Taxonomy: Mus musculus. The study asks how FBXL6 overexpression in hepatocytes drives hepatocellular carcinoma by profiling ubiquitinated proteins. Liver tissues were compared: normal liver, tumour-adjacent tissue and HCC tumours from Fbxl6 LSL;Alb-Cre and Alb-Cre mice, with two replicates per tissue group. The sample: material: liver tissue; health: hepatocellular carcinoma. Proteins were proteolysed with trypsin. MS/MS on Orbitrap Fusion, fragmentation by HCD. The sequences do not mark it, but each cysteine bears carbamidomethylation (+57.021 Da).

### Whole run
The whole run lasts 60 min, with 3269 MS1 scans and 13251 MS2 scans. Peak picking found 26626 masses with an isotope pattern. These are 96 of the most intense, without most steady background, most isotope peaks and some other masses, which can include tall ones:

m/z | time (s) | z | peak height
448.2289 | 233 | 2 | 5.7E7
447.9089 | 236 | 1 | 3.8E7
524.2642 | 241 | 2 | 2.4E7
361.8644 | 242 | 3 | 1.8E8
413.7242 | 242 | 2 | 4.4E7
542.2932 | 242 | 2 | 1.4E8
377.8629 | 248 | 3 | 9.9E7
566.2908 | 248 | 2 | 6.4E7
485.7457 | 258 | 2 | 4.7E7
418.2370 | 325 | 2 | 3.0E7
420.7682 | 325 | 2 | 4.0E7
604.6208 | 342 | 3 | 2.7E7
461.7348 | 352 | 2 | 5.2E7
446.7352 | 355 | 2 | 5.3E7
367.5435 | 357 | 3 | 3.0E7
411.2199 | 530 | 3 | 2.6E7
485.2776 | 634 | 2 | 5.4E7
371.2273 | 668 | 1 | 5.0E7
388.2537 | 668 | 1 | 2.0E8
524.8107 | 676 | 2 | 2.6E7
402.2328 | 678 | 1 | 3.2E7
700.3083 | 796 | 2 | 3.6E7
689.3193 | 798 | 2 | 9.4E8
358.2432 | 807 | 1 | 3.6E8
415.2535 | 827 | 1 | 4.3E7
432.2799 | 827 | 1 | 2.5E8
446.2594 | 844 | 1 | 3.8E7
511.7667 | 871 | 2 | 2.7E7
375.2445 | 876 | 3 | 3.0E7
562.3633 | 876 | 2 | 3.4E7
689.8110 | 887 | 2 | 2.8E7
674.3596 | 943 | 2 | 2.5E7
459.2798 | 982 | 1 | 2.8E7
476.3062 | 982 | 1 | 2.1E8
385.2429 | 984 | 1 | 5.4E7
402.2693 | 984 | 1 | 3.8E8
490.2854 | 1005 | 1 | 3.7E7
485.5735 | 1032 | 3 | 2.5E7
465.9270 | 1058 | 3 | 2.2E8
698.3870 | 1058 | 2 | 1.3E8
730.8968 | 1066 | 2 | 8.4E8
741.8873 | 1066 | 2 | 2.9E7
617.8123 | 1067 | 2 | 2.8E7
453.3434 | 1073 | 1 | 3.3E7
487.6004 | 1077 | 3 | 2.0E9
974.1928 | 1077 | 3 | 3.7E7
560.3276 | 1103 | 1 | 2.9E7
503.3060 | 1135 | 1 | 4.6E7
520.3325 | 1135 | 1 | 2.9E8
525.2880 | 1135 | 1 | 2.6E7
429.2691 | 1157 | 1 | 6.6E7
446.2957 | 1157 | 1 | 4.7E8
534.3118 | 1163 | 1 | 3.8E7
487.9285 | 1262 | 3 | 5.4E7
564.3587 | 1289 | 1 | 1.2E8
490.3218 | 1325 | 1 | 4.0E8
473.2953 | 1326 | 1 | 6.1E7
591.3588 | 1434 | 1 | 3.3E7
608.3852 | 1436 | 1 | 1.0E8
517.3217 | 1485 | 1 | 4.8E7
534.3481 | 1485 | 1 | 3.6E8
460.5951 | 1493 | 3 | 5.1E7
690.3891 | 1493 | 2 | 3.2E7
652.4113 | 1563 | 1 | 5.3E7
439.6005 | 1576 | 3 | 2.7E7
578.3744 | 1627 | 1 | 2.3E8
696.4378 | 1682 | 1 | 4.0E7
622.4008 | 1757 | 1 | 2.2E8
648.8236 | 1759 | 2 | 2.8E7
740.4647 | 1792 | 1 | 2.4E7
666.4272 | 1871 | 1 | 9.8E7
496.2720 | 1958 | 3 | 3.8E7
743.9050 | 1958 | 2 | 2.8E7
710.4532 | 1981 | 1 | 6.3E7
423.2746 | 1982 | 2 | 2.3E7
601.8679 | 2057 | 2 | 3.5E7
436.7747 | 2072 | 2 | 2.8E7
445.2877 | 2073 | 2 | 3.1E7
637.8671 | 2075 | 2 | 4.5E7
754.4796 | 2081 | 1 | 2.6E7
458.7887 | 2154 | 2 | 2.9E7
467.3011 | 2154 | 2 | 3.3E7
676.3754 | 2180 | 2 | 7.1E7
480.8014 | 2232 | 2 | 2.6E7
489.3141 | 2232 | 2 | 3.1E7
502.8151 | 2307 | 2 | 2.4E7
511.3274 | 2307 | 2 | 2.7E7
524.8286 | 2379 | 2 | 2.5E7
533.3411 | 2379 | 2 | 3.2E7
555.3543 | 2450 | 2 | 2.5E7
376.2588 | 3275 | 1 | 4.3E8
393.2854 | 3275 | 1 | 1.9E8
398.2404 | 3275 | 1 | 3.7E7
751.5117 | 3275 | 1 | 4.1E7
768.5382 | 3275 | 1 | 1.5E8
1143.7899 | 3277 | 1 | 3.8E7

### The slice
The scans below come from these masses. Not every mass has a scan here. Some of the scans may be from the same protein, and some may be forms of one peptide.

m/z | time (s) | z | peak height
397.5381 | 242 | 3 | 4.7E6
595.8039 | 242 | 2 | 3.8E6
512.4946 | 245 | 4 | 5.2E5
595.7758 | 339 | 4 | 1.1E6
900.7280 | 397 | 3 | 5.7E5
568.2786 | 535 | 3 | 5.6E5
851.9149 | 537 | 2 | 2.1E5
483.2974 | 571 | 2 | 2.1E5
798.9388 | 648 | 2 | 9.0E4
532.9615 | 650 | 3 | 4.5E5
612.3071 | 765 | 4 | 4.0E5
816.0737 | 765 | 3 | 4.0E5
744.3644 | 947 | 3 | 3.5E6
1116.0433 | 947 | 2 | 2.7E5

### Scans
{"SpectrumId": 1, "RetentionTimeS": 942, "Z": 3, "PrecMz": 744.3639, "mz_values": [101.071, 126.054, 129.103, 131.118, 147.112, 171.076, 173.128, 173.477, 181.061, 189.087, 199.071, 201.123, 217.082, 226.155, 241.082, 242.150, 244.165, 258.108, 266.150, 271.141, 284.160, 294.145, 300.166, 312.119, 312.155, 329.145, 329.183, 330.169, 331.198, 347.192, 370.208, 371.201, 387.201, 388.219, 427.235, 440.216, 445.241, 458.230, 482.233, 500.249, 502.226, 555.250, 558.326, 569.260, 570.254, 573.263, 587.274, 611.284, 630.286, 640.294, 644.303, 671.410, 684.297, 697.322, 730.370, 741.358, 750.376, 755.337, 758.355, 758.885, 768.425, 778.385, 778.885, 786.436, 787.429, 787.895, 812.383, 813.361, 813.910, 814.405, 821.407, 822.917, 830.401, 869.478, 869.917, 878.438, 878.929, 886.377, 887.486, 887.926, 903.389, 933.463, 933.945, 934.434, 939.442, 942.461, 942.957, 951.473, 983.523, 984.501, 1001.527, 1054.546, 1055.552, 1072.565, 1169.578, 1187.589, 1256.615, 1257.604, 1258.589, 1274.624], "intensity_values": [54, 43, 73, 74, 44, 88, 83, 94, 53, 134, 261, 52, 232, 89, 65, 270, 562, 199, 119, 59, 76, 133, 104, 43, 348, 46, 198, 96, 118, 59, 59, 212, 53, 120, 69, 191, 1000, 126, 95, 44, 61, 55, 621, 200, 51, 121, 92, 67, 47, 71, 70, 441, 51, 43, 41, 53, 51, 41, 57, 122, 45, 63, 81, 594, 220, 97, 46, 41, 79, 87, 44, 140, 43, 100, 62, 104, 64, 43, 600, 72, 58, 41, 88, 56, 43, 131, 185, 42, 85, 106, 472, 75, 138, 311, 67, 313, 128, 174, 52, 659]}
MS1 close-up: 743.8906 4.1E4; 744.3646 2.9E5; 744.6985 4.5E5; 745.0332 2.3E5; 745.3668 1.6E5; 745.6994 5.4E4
Proposed peptide: ESLQEAGK(gg)SDANTDLIGGSPK
Certainty: 99%
Also possible: none close
From: Monocarboxylate transporter 1 (Slc16a1, P53986)
Peaks accounted for: {"Q immonium": 101.07, "y_1-H2O": 129.10, "y_1": 147.11, "int(SL-CO)": 173.13, "a_2": 189.09, "b_2-H2O": 199.07, "int(SL)": 201.12, "b_2": 217.08, "y_2-H2O": 226.16, "int(LQ)": 242.15, "y_2": 244.17, "int(QE)": 258.11, "int(GK(gg))": 300.17, "b_3-H2O": 312.16, "int(QEA)": 329.15, "int(SLQ)": 329.18, "b_3": 330.17, "y_3": 331.20, "y_4-H2O": 370.21, "int(GK(gg)S)": 387.20, "y_4": 388.22, "y_5-H2O": 427.24, "b_4-H2O": 440.22, "y_5": 445.24, "b_4": 458.23, "int(EAGK(gg))": 500.25, "int(GK(gg)SD)": 502.23, "y_6": 558.33, "b_5-H2O": 569.26, "b_5": 587.27, "b_6-H2O": 640.29, "y_7": 671.41, "b_7-H2O": 697.32, "y_14-NH3²⁺": 750.38, "y_14²⁺": 758.89, "y_8-H2O": 768.43, "y_15-H2O²⁺": 778.39, "y_15-NH3²⁺": 778.89, "y_8": 786.44, "y_16-H2O²⁺": 813.91, "y_16-NH3²⁺": 814.41, "y_16²⁺": 822.92, "y_9-H2O": 869.48, "y_17-H2O²⁺": 878.44, "y_17-NH3²⁺": 878.93, "y_9": 887.49, "y_18-H2O²⁺": 942.46, "y_18-NH3²⁺": 942.96, "y_18²⁺": 951.47, "y_10-H2O": 983.52, "y_10-NH3": 984.50, "y_10": 1001.53, "y_11-H2O": 1054.55, "y_11": 1072.57, "y_12-H2O": 1169.58, "y_12": 1187.59, "y_13-H2O": 1256.62, "y_13-NH3": 1257.60, "y_13": 1274.62}

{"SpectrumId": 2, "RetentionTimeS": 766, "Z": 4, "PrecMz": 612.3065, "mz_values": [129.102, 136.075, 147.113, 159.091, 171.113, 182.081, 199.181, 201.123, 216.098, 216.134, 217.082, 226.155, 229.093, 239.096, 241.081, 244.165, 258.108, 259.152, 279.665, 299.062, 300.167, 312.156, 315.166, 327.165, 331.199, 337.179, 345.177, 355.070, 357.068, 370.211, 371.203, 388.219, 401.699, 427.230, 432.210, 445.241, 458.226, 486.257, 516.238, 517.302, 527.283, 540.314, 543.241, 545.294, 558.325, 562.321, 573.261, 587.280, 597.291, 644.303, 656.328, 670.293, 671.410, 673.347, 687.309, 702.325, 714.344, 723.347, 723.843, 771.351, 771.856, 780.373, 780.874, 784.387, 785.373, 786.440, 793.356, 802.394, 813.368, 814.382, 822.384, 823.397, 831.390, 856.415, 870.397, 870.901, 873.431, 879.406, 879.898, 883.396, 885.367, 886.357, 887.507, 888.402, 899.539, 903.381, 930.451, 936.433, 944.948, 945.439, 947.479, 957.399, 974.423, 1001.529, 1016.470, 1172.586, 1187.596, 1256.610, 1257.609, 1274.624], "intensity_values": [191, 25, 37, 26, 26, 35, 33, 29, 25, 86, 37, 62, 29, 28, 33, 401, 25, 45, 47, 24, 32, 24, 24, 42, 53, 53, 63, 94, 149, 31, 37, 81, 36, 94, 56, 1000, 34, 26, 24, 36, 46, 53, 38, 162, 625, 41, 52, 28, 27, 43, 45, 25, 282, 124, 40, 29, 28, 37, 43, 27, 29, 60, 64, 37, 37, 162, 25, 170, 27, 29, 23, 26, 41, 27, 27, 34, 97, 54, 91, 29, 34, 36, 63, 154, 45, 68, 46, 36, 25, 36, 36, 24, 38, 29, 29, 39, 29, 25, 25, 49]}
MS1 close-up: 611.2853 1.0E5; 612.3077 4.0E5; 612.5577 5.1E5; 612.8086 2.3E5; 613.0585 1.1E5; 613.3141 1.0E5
Compared with scan 1, this peptide measures about 215.13 Da heavier. Shared peaks include that scan's y_4, y_5, y_6, y_7, y_8, y_10, y_12 and y_13. Moved by the same mass: that scan's b_2 to 432.21 (b_4 here), b_3 to 545.29 (b_5 here), b_4 to 673.35 (b_6 here), b_5 to 802.39 (b_7 here).
Proposed peptide: SKESLQEAGK(gg)SDANTDLIGGSPK
Certainty: 99%
Also possible: none close
From: Monocarboxylate transporter 1 (Slc16a1, P53986)
Peaks accounted for: {"y_1-H2O": 129.10, "y_1": 147.11, "int(IG)": 171.11, "int(SL)": 201.12, "int(NT)": 216.10, "b_2": 216.13, "int(ES)": 217.08, "y_2-H2O": 226.16, "y_2": 244.17, "int(QE)": 258.11, "y_6²⁺": 279.67, "int(GK(gg))": 300.17, "int(IGGS)": 315.17, "b_3-H2O": 327.17, "y_3": 331.20, "b_6²⁺": 337.18, "b_3": 345.18, "y_4-H2O": 370.21, "int(AGK(gg))": 371.20, "y_4": 388.22, "b_7²⁺": 401.70, "y_5-H2O": 427.23, "b_4": 432.21, "y_5": 445.24, "int(ESLQ)": 458.23, "int(K(gg)SDA)": 516.24, "a_5": 517.30, "b_5-H2O": 527.28, "y_6-H2O": 540.31, "b_5": 545.29, "y_6": 558.33, "b_6-NH3": 656.33, "y_7": 671.41, "b_6": 673.35, "b_13-H2O²⁺": 714.34, "b_13²⁺": 723.35, "b_13²⁺ isotope": 723.84, "b_14-NH3²⁺": 771.86, "b_14²⁺": 780.37, "b_14²⁺ isotope": 780.87, "b_7-H2O": 784.39, "b_7-NH3": 785.37, "y_8": 786.44, "b_7": 802.39, "b_15-NH3²⁺": 822.38, "b_8": 873.43, "b_16-H2O²⁺": 879.41, "b_16-NH3²⁺": 879.90, "b_16²⁺": 888.40, "b_9": 930.45, "b_17-NH3²⁺": 936.43, "b_17²⁺": 944.95, "y_10": 1001.53, "b_10": 1172.59, "y_12": 1187.60, "y_13-H2O": 1256.61, "y_13-H2O isotope": 1257.61, "y_13": 1274.62}

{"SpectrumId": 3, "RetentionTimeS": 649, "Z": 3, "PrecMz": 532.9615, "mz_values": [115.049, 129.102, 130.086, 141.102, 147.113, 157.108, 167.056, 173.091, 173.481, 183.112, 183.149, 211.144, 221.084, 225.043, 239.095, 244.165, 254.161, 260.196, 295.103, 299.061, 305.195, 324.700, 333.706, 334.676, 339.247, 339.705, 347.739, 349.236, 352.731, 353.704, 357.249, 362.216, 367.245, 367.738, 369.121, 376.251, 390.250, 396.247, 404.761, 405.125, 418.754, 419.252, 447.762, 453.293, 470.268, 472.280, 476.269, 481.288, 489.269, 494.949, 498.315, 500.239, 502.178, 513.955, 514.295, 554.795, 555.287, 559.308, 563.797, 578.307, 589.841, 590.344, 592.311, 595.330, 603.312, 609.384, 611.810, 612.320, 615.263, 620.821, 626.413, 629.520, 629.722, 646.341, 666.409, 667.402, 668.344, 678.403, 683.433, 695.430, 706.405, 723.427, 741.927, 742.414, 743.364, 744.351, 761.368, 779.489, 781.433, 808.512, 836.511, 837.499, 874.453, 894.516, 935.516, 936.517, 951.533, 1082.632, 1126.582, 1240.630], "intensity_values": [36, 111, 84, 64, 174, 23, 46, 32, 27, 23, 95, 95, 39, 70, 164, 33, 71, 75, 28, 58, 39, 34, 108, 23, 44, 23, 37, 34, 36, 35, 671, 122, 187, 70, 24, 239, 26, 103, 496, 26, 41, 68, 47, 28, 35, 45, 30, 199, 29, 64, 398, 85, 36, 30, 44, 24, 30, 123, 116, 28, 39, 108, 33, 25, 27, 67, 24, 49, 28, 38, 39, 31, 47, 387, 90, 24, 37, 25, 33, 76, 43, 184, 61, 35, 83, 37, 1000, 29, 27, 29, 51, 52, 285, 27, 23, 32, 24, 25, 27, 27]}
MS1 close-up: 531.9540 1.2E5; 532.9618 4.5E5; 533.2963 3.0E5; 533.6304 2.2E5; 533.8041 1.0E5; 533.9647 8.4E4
Proposed peptide: RPINK(gg)LDSSDPLK
Certainty: 99%
Also possible: none close
From: Epidermal growth factor receptor substrate 15 (Eps15, P42567)
Peaks accounted for: {"y_1-H2O": 129.10, "y_1-NH3": 130.09, "y_1": 147.11, "int(PI-CO)": 183.15, "int(PI)": 211.14, "b_2": 254.16, "y_2": 260.20, "a_3": 339.25, "b_3-H2O": 349.24, "b_5-NH3²⁺": 353.70, "y_3": 357.25, "b_5²⁺": 362.22, "b_3": 367.25, "int(DSSD)": 405.13, "b_6²⁺": 418.75, "a_4": 453.29, "y_4": 472.28, "b_7²⁺": 476.27, "b_4": 481.29, "b_9-NH3²⁺": 554.80, "y_5": 559.31, "b_10-H2O²⁺": 611.81, "b_10²⁺": 620.82, "y_6": 646.34, "a_5": 695.43, "b_5-NH3": 706.41, "b_5": 723.43, "y_7-H2O": 743.36, "y_7": 761.37, "a_6": 808.51, "b_6": 836.51, "y_8": 874.45, "b_7": 951.53, "b_10": 1240.63}

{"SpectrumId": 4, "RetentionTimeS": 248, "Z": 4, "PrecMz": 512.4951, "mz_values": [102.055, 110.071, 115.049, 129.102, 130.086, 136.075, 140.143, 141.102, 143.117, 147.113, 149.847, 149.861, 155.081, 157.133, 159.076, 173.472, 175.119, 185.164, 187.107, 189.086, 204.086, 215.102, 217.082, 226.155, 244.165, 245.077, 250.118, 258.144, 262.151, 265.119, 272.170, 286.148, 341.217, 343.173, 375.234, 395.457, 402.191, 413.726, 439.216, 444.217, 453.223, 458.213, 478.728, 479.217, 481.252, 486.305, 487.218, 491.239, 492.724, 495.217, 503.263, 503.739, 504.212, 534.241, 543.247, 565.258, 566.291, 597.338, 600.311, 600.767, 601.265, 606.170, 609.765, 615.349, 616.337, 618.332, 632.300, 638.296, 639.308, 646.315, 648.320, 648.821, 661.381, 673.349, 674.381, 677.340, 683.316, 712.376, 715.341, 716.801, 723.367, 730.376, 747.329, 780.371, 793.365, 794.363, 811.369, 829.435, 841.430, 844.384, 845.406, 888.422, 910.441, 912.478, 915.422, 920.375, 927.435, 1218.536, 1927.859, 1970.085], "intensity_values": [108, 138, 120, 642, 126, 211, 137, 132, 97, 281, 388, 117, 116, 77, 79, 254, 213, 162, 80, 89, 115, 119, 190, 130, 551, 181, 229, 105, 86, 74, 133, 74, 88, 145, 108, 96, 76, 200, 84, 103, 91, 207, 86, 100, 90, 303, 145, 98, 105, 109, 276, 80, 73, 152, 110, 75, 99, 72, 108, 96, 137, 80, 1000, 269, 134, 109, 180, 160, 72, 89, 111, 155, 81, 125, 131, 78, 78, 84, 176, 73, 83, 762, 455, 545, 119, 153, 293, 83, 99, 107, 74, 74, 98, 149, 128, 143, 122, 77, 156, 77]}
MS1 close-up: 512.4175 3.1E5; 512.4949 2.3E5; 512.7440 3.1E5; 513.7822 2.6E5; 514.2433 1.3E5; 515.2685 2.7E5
Proposed peptide: REGKEDEASTDVDEK(gg)PK
Certainty: 99%
Also possible: none close
From: Monocarboxylate transporter 1 (Slc16a1, P53986)
Peaks accounted for: {"E immonium": 102.06, "y_1-H2O": 129.10, "y_1-NH3": 130.09, "y_1": 147.11, "y_2-H2O": 226.16, "y_2": 244.17, "b_2": 286.15, "b_3": 343.17, "b_8²⁺": 458.21, "y_3": 486.31, "int(DEK(gg))": 487.22, "b_9-H2O²⁺": 492.72, "b_10-H2O²⁺": 543.25, "y_4-H2O": 597.34, "b_5": 600.31, "b_11-H2O²⁺": 600.77, "b_11-H2O²⁺ isotope": 601.27, "b_11²⁺": 609.77, "y_4": 615.35, "y_5-H2O": 712.38, "b_6": 715.34, "y_5": 730.38, "y_6": 829.44, "b_7": 844.38, "b_8": 915.42, "y_7-NH3": 927.44, "b_11": 1218.54}

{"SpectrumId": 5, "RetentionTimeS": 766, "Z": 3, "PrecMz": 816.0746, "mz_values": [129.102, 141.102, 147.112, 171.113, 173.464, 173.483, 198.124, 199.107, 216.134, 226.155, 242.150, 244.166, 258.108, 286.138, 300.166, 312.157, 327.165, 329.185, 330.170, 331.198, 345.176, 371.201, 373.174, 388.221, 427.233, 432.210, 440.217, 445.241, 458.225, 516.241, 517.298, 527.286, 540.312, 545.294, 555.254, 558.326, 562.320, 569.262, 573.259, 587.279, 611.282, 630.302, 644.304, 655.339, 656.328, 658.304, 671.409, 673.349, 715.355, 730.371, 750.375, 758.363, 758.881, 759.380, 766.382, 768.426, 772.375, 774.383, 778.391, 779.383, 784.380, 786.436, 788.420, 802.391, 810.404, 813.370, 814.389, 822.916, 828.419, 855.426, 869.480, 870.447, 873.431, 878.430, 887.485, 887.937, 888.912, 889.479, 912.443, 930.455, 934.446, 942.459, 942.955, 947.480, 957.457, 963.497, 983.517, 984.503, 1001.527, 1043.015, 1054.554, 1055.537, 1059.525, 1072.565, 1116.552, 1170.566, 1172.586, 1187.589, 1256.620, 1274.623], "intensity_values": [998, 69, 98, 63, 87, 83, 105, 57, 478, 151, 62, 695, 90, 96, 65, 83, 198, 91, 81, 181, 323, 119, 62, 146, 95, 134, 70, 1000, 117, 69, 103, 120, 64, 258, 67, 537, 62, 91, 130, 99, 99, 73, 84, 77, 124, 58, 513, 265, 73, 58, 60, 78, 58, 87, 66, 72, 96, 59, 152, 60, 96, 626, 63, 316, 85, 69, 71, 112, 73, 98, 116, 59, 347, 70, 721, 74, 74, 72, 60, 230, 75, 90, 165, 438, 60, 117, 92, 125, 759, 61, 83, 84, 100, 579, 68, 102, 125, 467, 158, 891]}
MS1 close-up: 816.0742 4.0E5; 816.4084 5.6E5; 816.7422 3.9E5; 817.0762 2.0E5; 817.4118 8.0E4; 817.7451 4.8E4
The same neutral mass as scan 2, at another charge and at about the same time. Recurring here: scan 2's y_4, y_5, y_6, y_7, y_8, y_10, y_12 and y_13.
Proposed peptide: SKESLQEAGK(gg)SDANTDLIGGSPK
Certainty: 99%
Also possible: none close
From: Monocarboxylate transporter 1 (Slc16a1, P53986)
Peaks accounted for: {"y_1-H2O": 129.10, "y_1": 147.11, "int(IG)": 171.11, "b_2-H2O": 198.12, "b_2-NH3": 199.11, "b_2": 216.13, "y_2-H2O": 226.16, "int(LQ)": 242.15, "y_2": 244.17, "int(QE)": 258.11, "int(GK(gg))": 300.17, "b_3-H2O": 327.17, "int(SLQ)": 329.19, "y_3": 331.20, "b_3": 345.18, "int(AGK(gg))": 371.20, "y_4": 388.22, "y_5-H2O": 427.23, "b_4": 432.21, "y_5": 445.24, "int(ESLQ)": 458.23, "int(K(gg)SDA)": 516.24, "a_5": 517.30, "b_5-H2O": 527.29, "y_6-H2O": 540.31, "b_5": 545.29, "y_6": 558.33, "b_6-H2O": 655.34, "b_6-NH3": 656.33, "y_7": 671.41, "b_6": 673.35, "y_14-NH3²⁺": 750.38, "y_14²⁺": 758.88, "y_14²⁺ isotope": 759.38, "y_8-H2O": 768.43, "y_15-H2O²⁺": 778.39, "b_7-H2O": 784.38, "y_8": 786.44, "b_7": 802.39, "precursor-NH3³⁺": 810.40, "y_16²⁺": 822.92, "b_8-H2O": 855.43, "y_9-H2O": 869.48, "y_9-NH3": 870.45, "b_8": 873.43, "y_17-H2O²⁺": 878.43, "y_9": 887.49, "b_9-H2O": 912.44, "b_9": 930.46, "y_18-H2O²⁺": 942.46, "y_18-NH3²⁺": 942.96, "y_10-H2O": 983.52, "y_10-NH3": 984.50, "y_10": 1001.53, "y_20-NH3²⁺": 1043.02, "y_11-H2O": 1054.55, "y_11-NH3": 1055.54, "y_11": 1072.57, "y_12-NH3": 1170.57, "b_10": 1172.59, "y_12": 1187.59, "y_13-H2O": 1256.62, "y_13": 1274.62}

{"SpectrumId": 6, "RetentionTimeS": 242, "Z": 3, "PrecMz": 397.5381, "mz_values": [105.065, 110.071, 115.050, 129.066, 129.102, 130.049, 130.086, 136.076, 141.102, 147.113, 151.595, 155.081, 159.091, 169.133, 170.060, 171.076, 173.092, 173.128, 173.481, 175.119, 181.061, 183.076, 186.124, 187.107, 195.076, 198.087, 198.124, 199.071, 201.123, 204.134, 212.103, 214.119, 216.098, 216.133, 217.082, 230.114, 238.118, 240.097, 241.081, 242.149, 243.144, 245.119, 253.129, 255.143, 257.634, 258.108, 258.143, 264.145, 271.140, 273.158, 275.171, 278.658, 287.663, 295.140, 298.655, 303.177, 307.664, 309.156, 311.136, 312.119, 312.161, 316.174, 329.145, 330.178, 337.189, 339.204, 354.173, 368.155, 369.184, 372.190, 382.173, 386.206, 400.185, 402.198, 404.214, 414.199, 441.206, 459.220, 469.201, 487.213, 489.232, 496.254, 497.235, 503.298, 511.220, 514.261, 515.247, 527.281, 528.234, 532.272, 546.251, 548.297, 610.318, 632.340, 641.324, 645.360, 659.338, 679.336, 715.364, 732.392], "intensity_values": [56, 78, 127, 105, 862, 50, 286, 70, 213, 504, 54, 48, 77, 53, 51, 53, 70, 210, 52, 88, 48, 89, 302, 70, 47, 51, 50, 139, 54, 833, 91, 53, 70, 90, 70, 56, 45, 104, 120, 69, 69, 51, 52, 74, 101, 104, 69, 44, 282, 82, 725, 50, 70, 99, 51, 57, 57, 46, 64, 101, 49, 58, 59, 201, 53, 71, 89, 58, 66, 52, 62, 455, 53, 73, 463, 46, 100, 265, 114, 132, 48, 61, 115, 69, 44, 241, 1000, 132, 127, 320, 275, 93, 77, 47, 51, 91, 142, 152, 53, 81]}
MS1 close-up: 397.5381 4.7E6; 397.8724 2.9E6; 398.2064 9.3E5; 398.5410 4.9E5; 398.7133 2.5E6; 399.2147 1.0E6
Proposed peptide: SK(gg)ESLQEAGK
Certainty: 99%
Also possible: none close
From: Monocarboxylate transporter 1 (Slc16a1, P53986)
Peaks accounted for: {"int(AG)": 129.07, "y_1-H2O": 129.10, "y_1-NH3": 130.09, "y_1": 147.11, "int(SL-CO)": 173.13, "y_2-H2O": 186.12, "y_2-NH3": 187.11, "int(ES-H2O)": 199.07, "int(SL)": 201.12, "y_2": 204.13, "int(ES)": 217.08, "b_3²⁺": 230.11, "int(QE-H2O)": 240.10, "int(LQ)": 242.15, "y_5-H2O²⁺": 257.63, "int(QE)": 258.11, "y_3-NH3": 258.14, "y_3": 275.17, "int(QEA-H2O)": 311.14, "int(QEA)": 329.15, "b_2": 330.18, "int(K(gg)E)": 372.19, "y_4-H2O": 386.21, "y_4": 404.21, "b_3-H2O": 441.21, "b_3": 459.22, "y_5-H2O": 514.26, "y_5-NH3": 515.25, "y_5": 532.27, "b_4": 546.25, "b_5-H2O": 641.32, "y_6": 645.36, "b_5": 659.34, "y_7-NH3": 715.36, "y_7": 732.39}

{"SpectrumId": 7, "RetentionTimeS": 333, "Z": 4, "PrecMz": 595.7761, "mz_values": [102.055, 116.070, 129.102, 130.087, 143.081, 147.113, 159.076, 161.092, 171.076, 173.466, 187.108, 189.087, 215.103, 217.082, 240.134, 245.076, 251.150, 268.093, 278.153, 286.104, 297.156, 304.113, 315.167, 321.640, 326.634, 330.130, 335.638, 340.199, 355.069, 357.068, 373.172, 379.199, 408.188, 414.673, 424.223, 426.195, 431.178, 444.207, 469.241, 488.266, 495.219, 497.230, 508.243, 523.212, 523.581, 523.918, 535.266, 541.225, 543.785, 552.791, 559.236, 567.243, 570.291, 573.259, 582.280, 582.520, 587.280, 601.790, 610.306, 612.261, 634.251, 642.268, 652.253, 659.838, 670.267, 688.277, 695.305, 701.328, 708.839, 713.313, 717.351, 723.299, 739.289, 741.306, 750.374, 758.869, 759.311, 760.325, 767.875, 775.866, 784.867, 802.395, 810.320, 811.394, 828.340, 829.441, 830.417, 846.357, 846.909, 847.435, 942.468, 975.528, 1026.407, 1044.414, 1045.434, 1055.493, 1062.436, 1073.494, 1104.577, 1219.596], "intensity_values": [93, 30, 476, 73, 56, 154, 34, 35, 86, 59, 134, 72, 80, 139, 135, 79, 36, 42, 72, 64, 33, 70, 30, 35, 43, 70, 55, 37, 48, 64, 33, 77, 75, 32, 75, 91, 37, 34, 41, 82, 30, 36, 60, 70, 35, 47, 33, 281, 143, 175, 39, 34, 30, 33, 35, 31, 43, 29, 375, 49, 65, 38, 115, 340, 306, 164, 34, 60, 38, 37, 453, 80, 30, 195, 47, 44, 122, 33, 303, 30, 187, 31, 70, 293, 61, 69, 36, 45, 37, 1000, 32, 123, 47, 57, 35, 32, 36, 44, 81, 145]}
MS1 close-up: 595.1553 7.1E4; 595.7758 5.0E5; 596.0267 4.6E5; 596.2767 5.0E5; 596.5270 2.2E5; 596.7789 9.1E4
Proposed peptide: EGKEDEASTDVDEKPK(gg)ETMK
Certainty: 99%
Also possible: none close
From: Monocarboxylate transporter 1 (Slc16a1, P53986)
Peaks accounted for: {"a_1": 102.06, "y_1-H2O": 129.10, "y_1-NH3": 130.09, "y_1": 147.11, "a_2": 159.08, "int(ST-CO)": 161.09, "int(ST-H2O)": 171.08, "int(DV-CO)": 187.11, "int(ST)": 189.09, "int(DV)": 215.10, "int(TD)": 217.08, "int(ED)": 245.08, "y_2": 278.15, "int(STD-H2O)": 286.10, "b_3-H2O": 297.16, "int(STD)": 304.11, "b_3": 315.17, "int(DVD)": 330.13, "b_6-H2O²⁺": 335.64, "int(PK(gg))": 340.20, "int(KED)": 373.17, "y_3": 379.20, "b_8-H2O²⁺": 414.67, "y_6²⁺": 424.22, "b_4-H2O": 426.20, "int(TDVD)": 431.18, "b_4": 444.21, "int(PK(gg)E)": 469.24, "y_7²⁺": 488.27, "y_4": 508.24, "b_5-H2O": 541.23, "y_8-H2O²⁺": 543.79, "y_8²⁺": 552.79, "b_5": 559.24, "int(PK(gg)ET)": 570.29, "y_9-NH3²⁺": 601.79, "y_9²⁺": 610.31, "y_10²⁺": 659.84, "b_6-H2O": 670.27, "b_6": 688.28, "int(PK(gg)ETM)": 701.33, "y_11-NH3²⁺": 708.84, "y_11²⁺": 717.35, "b_7-H2O": 741.31, "y_5": 750.37, "y_12-H2O²⁺": 758.87, "b_7": 759.31, "y_12²⁺": 767.88, "y_13-H2O²⁺": 802.40, "y_13²⁺": 811.39, "b_8-H2O": 828.34, "y_6-NH3": 830.42, "b_8": 846.36, "y_14²⁺": 846.91, "y_6": 847.44, "y_7": 975.53, "b_10-H2O": 1044.41, "b_10": 1062.44, "y_8": 1104.58, "y_9": 1219.60}

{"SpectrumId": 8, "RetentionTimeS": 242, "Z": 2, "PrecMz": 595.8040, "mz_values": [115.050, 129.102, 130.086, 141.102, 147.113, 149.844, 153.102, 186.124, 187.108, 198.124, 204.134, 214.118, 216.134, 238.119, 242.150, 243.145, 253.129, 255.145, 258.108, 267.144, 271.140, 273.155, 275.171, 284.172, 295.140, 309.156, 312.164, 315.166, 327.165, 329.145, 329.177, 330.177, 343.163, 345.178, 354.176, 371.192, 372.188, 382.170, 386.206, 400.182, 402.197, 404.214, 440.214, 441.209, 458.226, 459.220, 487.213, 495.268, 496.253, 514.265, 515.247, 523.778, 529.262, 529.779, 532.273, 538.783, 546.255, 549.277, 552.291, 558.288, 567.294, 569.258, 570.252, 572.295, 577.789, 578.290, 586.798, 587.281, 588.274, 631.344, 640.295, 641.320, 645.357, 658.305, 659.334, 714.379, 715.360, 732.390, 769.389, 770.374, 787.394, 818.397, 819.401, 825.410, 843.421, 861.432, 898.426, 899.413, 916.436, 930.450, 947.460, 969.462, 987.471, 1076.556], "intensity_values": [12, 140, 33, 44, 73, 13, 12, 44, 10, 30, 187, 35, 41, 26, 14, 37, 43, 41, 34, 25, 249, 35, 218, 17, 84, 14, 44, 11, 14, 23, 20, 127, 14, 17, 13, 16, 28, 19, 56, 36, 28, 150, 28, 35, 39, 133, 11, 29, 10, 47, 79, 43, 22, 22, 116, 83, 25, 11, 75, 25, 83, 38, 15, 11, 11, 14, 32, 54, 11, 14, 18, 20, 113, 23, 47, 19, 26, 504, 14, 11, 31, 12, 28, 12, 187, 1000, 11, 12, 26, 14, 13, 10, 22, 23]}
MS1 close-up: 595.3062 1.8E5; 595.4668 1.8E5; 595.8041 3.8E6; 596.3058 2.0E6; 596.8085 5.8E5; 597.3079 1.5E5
Same neutral mass as scan 6, in a different charge state and at about the same time. Shared peaks include that scan's b_5, y_1, y_2, y_3, y_4, y_5, y_6 and y_7.
Proposed peptide: SK(gg)ESLQEAGK
Certainty: 99%
Also possible: none close
From: Monocarboxylate transporter 1 (Slc16a1, P53986)
Peaks accounted for: {"y_1-H2O": 129.10, "y_1-NH3": 130.09, "y_1": 147.11, "y_2-H2O": 186.12, "y_2-NH3": 187.11, "y_2": 204.13, "int(LQ)": 242.15, "int(QE)": 258.11, "y_3": 275.17, "b_2-H2O": 312.16, "int(QEA)": 329.15, "b_2": 330.18, "int(K(gg)E-H2O)": 354.18, "int(LQE)": 371.19, "int(K(gg)E)": 372.19, "y_4-H2O": 386.21, "y_4": 404.21, "b_3-H2O": 441.21, "int(ESLQ)": 458.23, "b_3": 459.22, "y_5-H2O": 514.27, "y_5-NH3": 515.25, "y_5": 532.27, "b_4": 546.26, "y_9²⁺": 552.29, "precursor-H2O²⁺": 586.80, "a_5": 631.34, "b_5-H2O": 641.32, "y_6": 645.36, "b_5": 659.33, "y_7-H2O": 714.38, "y_7-NH3": 715.36, "y_7": 732.39, "b_6-H2O": 769.39, "b_6-NH3": 770.37, "b_6": 787.39, "y_8-H2O": 843.42, "y_8": 861.43, "b_7-H2O": 898.43, "b_7-NH3": 899.41, "b_7": 916.44, "b_8-H2O": 969.46, "b_8": 987.47}

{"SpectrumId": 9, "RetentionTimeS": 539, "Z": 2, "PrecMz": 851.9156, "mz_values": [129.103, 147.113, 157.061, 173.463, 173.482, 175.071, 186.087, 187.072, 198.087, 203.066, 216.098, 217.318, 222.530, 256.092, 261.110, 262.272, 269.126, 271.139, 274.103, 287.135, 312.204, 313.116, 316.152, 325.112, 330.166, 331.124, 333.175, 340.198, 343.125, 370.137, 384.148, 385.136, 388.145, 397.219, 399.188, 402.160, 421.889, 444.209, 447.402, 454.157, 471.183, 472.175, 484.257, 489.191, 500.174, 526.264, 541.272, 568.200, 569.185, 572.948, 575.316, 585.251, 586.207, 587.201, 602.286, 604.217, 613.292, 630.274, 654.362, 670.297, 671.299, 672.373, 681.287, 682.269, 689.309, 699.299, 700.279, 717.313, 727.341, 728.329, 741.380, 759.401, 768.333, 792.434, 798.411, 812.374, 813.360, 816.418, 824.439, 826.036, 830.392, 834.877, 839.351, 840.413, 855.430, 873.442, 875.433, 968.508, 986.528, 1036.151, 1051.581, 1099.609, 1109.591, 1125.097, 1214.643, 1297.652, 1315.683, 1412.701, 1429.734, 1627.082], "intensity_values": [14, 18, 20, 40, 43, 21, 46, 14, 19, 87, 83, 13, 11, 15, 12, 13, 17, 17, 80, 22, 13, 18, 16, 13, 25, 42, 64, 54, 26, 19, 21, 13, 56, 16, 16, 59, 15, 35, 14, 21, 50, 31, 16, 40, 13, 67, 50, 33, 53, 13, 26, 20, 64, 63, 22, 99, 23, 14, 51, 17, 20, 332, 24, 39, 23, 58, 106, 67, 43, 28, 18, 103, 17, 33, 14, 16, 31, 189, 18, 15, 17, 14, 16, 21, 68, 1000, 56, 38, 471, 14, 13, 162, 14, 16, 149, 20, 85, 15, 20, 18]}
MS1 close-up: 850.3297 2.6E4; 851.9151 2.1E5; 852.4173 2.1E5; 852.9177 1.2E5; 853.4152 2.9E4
Proposed peptide: SDANTDLIGGSPK(gg)GEK
Certainty: 99%
Also possible: none close
From: Monocarboxylate transporter 1 (Slc16a1, P53986)
Peaks accounted for: {"y_1-H2O": 129.10, "y_1": 147.11, "a_2": 175.07, "int(AN)": 186.09, "int(DA)": 187.07, "int(NT-H2O)": 198.09, "b_2": 203.07, "int(NT)": 216.10, "b_3-H2O": 256.09, "int(ANT-H2O)": 269.13, "b_3": 274.10, "int(ANT)": 287.14, "int(PK(gg)-CO)": 312.20, "int(NTD-H2O)": 313.12, "y_3-NH3": 316.15, "int(TDL)": 330.17, "int(NTD)": 331.12, "y_3": 333.18, "int(PK(gg))": 340.20, "b_4-H2O": 370.14, "b_4": 388.15, "int(PK(gg)G)": 397.22, "int(DANT)": 402.16, "int(NTDL)": 444.21, "b_5-H2O": 471.18, "b_5-NH3": 472.18, "b_5": 489.19, "int(PK(gg)GE)": 526.26, "y_4": 575.32, "b_6-H2O": 586.21, "b_6-NH3": 587.20, "b_6": 604.22, "y_5-H2O": 654.36, "y_5": 672.37, "a_7": 689.31, "b_7-H2O": 699.30, "b_7-NH3": 700.28, "b_7": 717.31, "y_6-H2O": 741.38, "y_6": 759.40, "y_7-H2O": 798.41, "b_8-H2O": 812.37, "b_8-NH3": 813.36, "y_7": 816.42, "b_8": 830.39, "y_8-H2O": 855.43, "y_8": 873.44, "y_9-H2O": 968.51, "y_9": 986.53, "y_10": 1099.61, "y_11": 1214.64, "y_12-H2O": 1297.65, "y_12": 1315.68, "y_13-NH3": 1412.70, "y_13": 1429.73}

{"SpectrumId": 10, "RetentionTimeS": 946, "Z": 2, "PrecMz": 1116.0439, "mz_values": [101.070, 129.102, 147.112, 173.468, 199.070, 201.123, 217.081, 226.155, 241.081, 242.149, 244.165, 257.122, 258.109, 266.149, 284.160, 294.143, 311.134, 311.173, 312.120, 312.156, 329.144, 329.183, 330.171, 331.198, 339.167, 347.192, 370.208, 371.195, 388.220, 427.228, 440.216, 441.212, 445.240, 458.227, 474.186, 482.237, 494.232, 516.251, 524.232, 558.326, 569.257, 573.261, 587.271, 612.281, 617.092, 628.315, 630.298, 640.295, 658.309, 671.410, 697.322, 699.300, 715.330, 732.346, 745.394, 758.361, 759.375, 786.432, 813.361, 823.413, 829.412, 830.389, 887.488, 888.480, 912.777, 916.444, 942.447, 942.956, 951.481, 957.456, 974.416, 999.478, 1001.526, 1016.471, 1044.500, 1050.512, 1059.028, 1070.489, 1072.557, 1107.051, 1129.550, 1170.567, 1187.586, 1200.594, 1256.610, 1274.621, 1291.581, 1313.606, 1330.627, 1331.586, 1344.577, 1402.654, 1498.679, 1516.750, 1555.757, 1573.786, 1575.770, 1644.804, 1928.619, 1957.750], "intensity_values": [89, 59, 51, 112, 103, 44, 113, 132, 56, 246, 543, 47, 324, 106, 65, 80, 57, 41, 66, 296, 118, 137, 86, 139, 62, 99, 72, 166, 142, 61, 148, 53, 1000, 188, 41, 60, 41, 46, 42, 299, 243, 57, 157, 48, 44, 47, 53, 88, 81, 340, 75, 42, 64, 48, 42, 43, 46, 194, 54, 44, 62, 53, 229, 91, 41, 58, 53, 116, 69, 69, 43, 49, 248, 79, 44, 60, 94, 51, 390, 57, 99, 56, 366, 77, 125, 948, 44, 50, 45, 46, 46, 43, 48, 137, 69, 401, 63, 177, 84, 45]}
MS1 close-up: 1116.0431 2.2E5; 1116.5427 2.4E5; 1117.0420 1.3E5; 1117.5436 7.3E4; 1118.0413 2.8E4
The same neutral mass as scan 1, in a different charge state and at about the same time. Recurring here: that scan's y_7, y_8, y_9, y_10, y_11, y_12, y_13 and y_18²⁺.
Proposed peptide: ESLQEAGK(gg)SDANTDLIGGSPK
Certainty: 99%
Also possible: none close
From: Monocarboxylate transporter 1 (Slc16a1, P53986)
Peaks accounted for: {"Q immonium": 101.07, "y_1-H2O": 129.10, "y_1": 147.11, "b_2-H2O": 199.07, "int(SL)": 201.12, "b_2": 217.08, "y_2-H2O": 226.16, "int(LQ)": 242.15, "y_2": 244.17, "int(QE)": 258.11, "int(QEA-H2O)": 311.13, "int(SLQ-H2O)": 311.17, "b_3-H2O": 312.16, "int(QEA)": 329.14, "int(SLQ)": 329.18, "b_3": 330.17, "y_3": 331.20, "y_4-H2O": 370.21, "y_4-NH3": 371.20, "y_4": 388.22, "y_5-H2O": 427.23, "b_4-H2O": 440.22, "y_5": 445.24, "b_4": 458.23, "y_6": 558.33, "b_5-H2O": 569.26, "b_5": 587.27, "b_6-H2O": 640.30, "b_6": 658.31, "y_7": 671.41, "b_7-H2O": 697.32, "b_7": 715.33, "y_8": 786.43, "y_9": 887.49, "b_18-NH3²⁺": 942.45, "y_18-NH3²⁺": 942.96, "y_18²⁺": 951.48, "b_8": 957.46, "y_19-NH3²⁺": 999.48, "y_10": 1001.53, "b_9": 1044.50, "y_11": 1072.56, "precursor-H2O²⁺": 1107.05, "y_12-NH3": 1170.57, "y_12": 1187.59, "y_13-H2O": 1256.61, "y_13": 1274.62, "b_12": 1344.58, "y_14": 1516.75, "y_15-H2O": 1555.76, "y_15": 1573.79, "y_16": 1644.80}

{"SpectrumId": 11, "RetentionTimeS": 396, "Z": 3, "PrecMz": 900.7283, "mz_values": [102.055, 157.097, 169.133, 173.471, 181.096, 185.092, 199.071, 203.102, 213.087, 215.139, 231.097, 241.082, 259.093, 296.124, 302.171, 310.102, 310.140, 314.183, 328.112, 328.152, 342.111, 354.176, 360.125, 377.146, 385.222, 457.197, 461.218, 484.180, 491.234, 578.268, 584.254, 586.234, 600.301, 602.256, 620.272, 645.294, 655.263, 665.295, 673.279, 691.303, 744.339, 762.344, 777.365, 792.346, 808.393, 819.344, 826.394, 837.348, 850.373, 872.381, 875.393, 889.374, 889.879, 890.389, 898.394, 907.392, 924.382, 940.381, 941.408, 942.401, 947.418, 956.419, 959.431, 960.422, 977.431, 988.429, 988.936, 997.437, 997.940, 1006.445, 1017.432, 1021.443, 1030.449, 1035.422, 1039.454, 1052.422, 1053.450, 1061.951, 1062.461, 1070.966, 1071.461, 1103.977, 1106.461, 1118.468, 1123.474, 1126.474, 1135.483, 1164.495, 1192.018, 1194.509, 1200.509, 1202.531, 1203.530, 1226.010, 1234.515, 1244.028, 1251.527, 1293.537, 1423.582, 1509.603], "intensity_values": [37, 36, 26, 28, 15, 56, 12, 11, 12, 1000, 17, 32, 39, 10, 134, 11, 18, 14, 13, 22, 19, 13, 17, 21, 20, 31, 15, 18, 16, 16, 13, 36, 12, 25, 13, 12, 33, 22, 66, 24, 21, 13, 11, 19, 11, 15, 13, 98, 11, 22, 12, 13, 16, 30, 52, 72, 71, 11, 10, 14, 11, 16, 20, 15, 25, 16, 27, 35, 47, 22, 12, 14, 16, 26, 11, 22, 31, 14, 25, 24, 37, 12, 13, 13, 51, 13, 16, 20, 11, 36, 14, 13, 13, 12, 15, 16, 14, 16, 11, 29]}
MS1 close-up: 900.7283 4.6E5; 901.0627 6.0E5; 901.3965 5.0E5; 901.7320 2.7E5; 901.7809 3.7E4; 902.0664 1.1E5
Proposed peptide: ETM(ox)K(gg)AAQSPQQHSSGDPTEEESPV
Certainty: 99%
Also possible: none close
From: Monocarboxylate transporter 1 (Slc16a1, P53986)
Peaks accounted for: {"a_1": 102.06, "int(SP-CO)": 157.10, "int(SP)": 185.09, "a_2": 203.10, "b_2-H2O": 213.09, "y_2": 215.14, "b_2": 231.10, "int(EE-H2O)": 241.08, "int(EE)": 259.09, "y_3": 302.17, "int(PTE-H2O)": 310.14, "int(K(gg)A)": 314.18, "int(PTE)": 328.15, "int(PQQ)": 354.18, "b_3-H2O": 360.13, "int(K(gg)AA)": 385.22, "int(M(ox)K(gg)A)": 461.22, "int(PQQH)": 491.23, "int(PQQHS)": 578.27, "int(PTEEE)": 586.23, "b_4-H2O": 602.26, "b_4": 620.27, "int(PQQHSS)": 665.30, "b_5": 691.30, "b_6-H2O": 744.34, "b_6": 762.34, "b_7-H2O": 872.38, "b_7": 890.39, "b_16-H2O²⁺": 898.39, "b_16²⁺": 907.39, "b_17-NH3²⁺": 947.42, "b_8-H2O": 959.43, "b_8-NH3": 960.42, "b_8": 977.43, "b_18-H2O²⁺": 997.44, "b_18-NH3²⁺": 997.94, "b_18²⁺": 1006.45, "b_19-H2O²⁺": 1061.95, "b_19-NH3²⁺": 1062.46, "b_19²⁺": 1070.97, "b_19²⁺ isotope": 1071.46, "b_20-H2O²⁺": 1126.47, "b_20²⁺": 1135.48, "b_10": 1202.53, "b_10 isotope": 1203.53, "b_22-H2O²⁺": 1234.52}

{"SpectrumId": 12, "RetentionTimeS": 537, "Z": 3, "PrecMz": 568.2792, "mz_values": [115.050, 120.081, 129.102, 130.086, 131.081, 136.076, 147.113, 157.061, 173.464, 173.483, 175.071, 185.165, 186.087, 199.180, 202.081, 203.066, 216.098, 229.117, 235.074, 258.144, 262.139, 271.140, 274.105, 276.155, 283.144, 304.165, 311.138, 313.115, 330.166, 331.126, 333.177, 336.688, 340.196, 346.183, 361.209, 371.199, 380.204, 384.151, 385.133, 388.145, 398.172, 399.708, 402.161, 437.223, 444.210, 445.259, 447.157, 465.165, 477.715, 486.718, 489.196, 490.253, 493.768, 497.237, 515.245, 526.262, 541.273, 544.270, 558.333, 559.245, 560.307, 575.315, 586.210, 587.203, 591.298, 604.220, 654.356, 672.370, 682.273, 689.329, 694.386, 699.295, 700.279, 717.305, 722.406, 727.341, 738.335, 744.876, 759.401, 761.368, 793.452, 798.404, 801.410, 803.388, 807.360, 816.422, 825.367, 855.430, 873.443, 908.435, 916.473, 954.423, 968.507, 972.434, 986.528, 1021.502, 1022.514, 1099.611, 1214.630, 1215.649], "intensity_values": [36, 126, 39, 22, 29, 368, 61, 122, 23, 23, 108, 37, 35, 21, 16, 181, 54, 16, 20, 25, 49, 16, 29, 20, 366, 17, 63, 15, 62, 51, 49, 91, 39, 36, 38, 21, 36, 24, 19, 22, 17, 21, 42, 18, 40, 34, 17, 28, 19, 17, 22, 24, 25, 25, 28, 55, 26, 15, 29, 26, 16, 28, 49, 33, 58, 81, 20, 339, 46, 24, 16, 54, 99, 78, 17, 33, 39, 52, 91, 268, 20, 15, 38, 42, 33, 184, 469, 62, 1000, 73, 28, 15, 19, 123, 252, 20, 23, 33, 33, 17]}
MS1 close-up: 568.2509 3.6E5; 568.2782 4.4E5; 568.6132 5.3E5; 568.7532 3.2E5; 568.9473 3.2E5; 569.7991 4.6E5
The same neutral mass as scan 9, at another charge and at about the same time. Shared peaks include scan 9's y_4, y_5, y_6, y_7, y_8, y_9, y_10 and y_11.
Proposed peptide: SDANTDLIGGSPK(gg)GEK
Certainty: 99%
Also possible: none close
From: Monocarboxylate transporter 1 (Slc16a1, P53986)
Peaks accounted for: {"int(GG)": 115.05, "y_1-H2O": 129.10, "y_1-NH3": 130.09, "y_1": 147.11, "a_2": 175.07, "int(AN)": 186.09, "int(GGS)": 202.08, "b_2": 203.07, "int(NT)": 216.10, "int(DL)": 229.12, "y_2-H2O": 258.14, "b_3": 274.11, "y_2": 276.16, "int(NTD-H2O)": 313.12, "int(TDL)": 330.17, "int(NTD)": 331.13, "y_3": 333.18, "y_5²⁺": 336.69, "int(PK(gg))": 340.20, "y_6-H2O²⁺": 371.20, "y_6²⁺": 380.20, "b_4": 388.15, "y_7-H2O²⁺": 399.71, "int(DANT)": 402.16, "y_8²⁺": 437.22, "int(NTDL)": 444.21, "b_5": 489.20, "y_9²⁺": 493.77, "int(PK(gg)GE)": 526.26, "y_4": 575.32, "b_6-H2O": 586.21, "b_6": 604.22, "y_5-H2O": 654.36, "y_5": 672.37, "b_7-H2O": 699.30, "b_7-NH3": 700.28, "b_7": 717.31, "y_6": 759.40, "y_7-H2O": 798.40, "y_7": 816.42, "y_8-H2O": 855.43, "y_8": 873.44, "y_9": 986.53, "y_10": 1099.61, "y_11": 1214.63}

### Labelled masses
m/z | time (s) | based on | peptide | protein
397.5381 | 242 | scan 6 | SK(gg)ESLQEAGK | Slc16a1
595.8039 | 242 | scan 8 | SK(gg)ESLQEAGK | Slc16a1
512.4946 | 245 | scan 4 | REGKEDEASTDVDEK(gg)PK | Slc16a1
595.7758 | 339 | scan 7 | EGKEDEASTDVDEKPK(gg)ETMK | Slc16a1
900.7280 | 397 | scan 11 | ETM(ox)K(gg)AAQSPQQHSSGDPTEEESPV | Slc16a1
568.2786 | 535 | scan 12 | SDANTDLIGGSPK(gg)GEK | Slc16a1
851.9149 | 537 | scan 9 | SDANTDLIGGSPK(gg)GEK | Slc16a1
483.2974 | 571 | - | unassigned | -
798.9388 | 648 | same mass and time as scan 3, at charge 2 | RPINK(gg)LDSSDPLK | Eps15
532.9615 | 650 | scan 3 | RPINK(gg)LDSSDPLK | Eps15
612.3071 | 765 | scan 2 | SKESLQEAGK(gg)SDANTDLIGGSPK | Slc16a1
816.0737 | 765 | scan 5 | SKESLQEAGK(gg)SDANTDLIGGSPK | Slc16a1
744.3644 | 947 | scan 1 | ESLQEAGK(gg)SDANTDLIGGSPK | Slc16a1
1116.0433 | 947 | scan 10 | ESLQEAGK(gg)SDANTDLIGGSPK | Slc16a1

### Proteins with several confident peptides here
- Scans 1, 2, 4, 5, 6, 7, 8, 9, 10, 11 and 12: 7 peptides of Monocarboxylate transporter 1 (Slc16a1, P53986). These scans cover residues 210-235 and 453-493 of its 493 residues.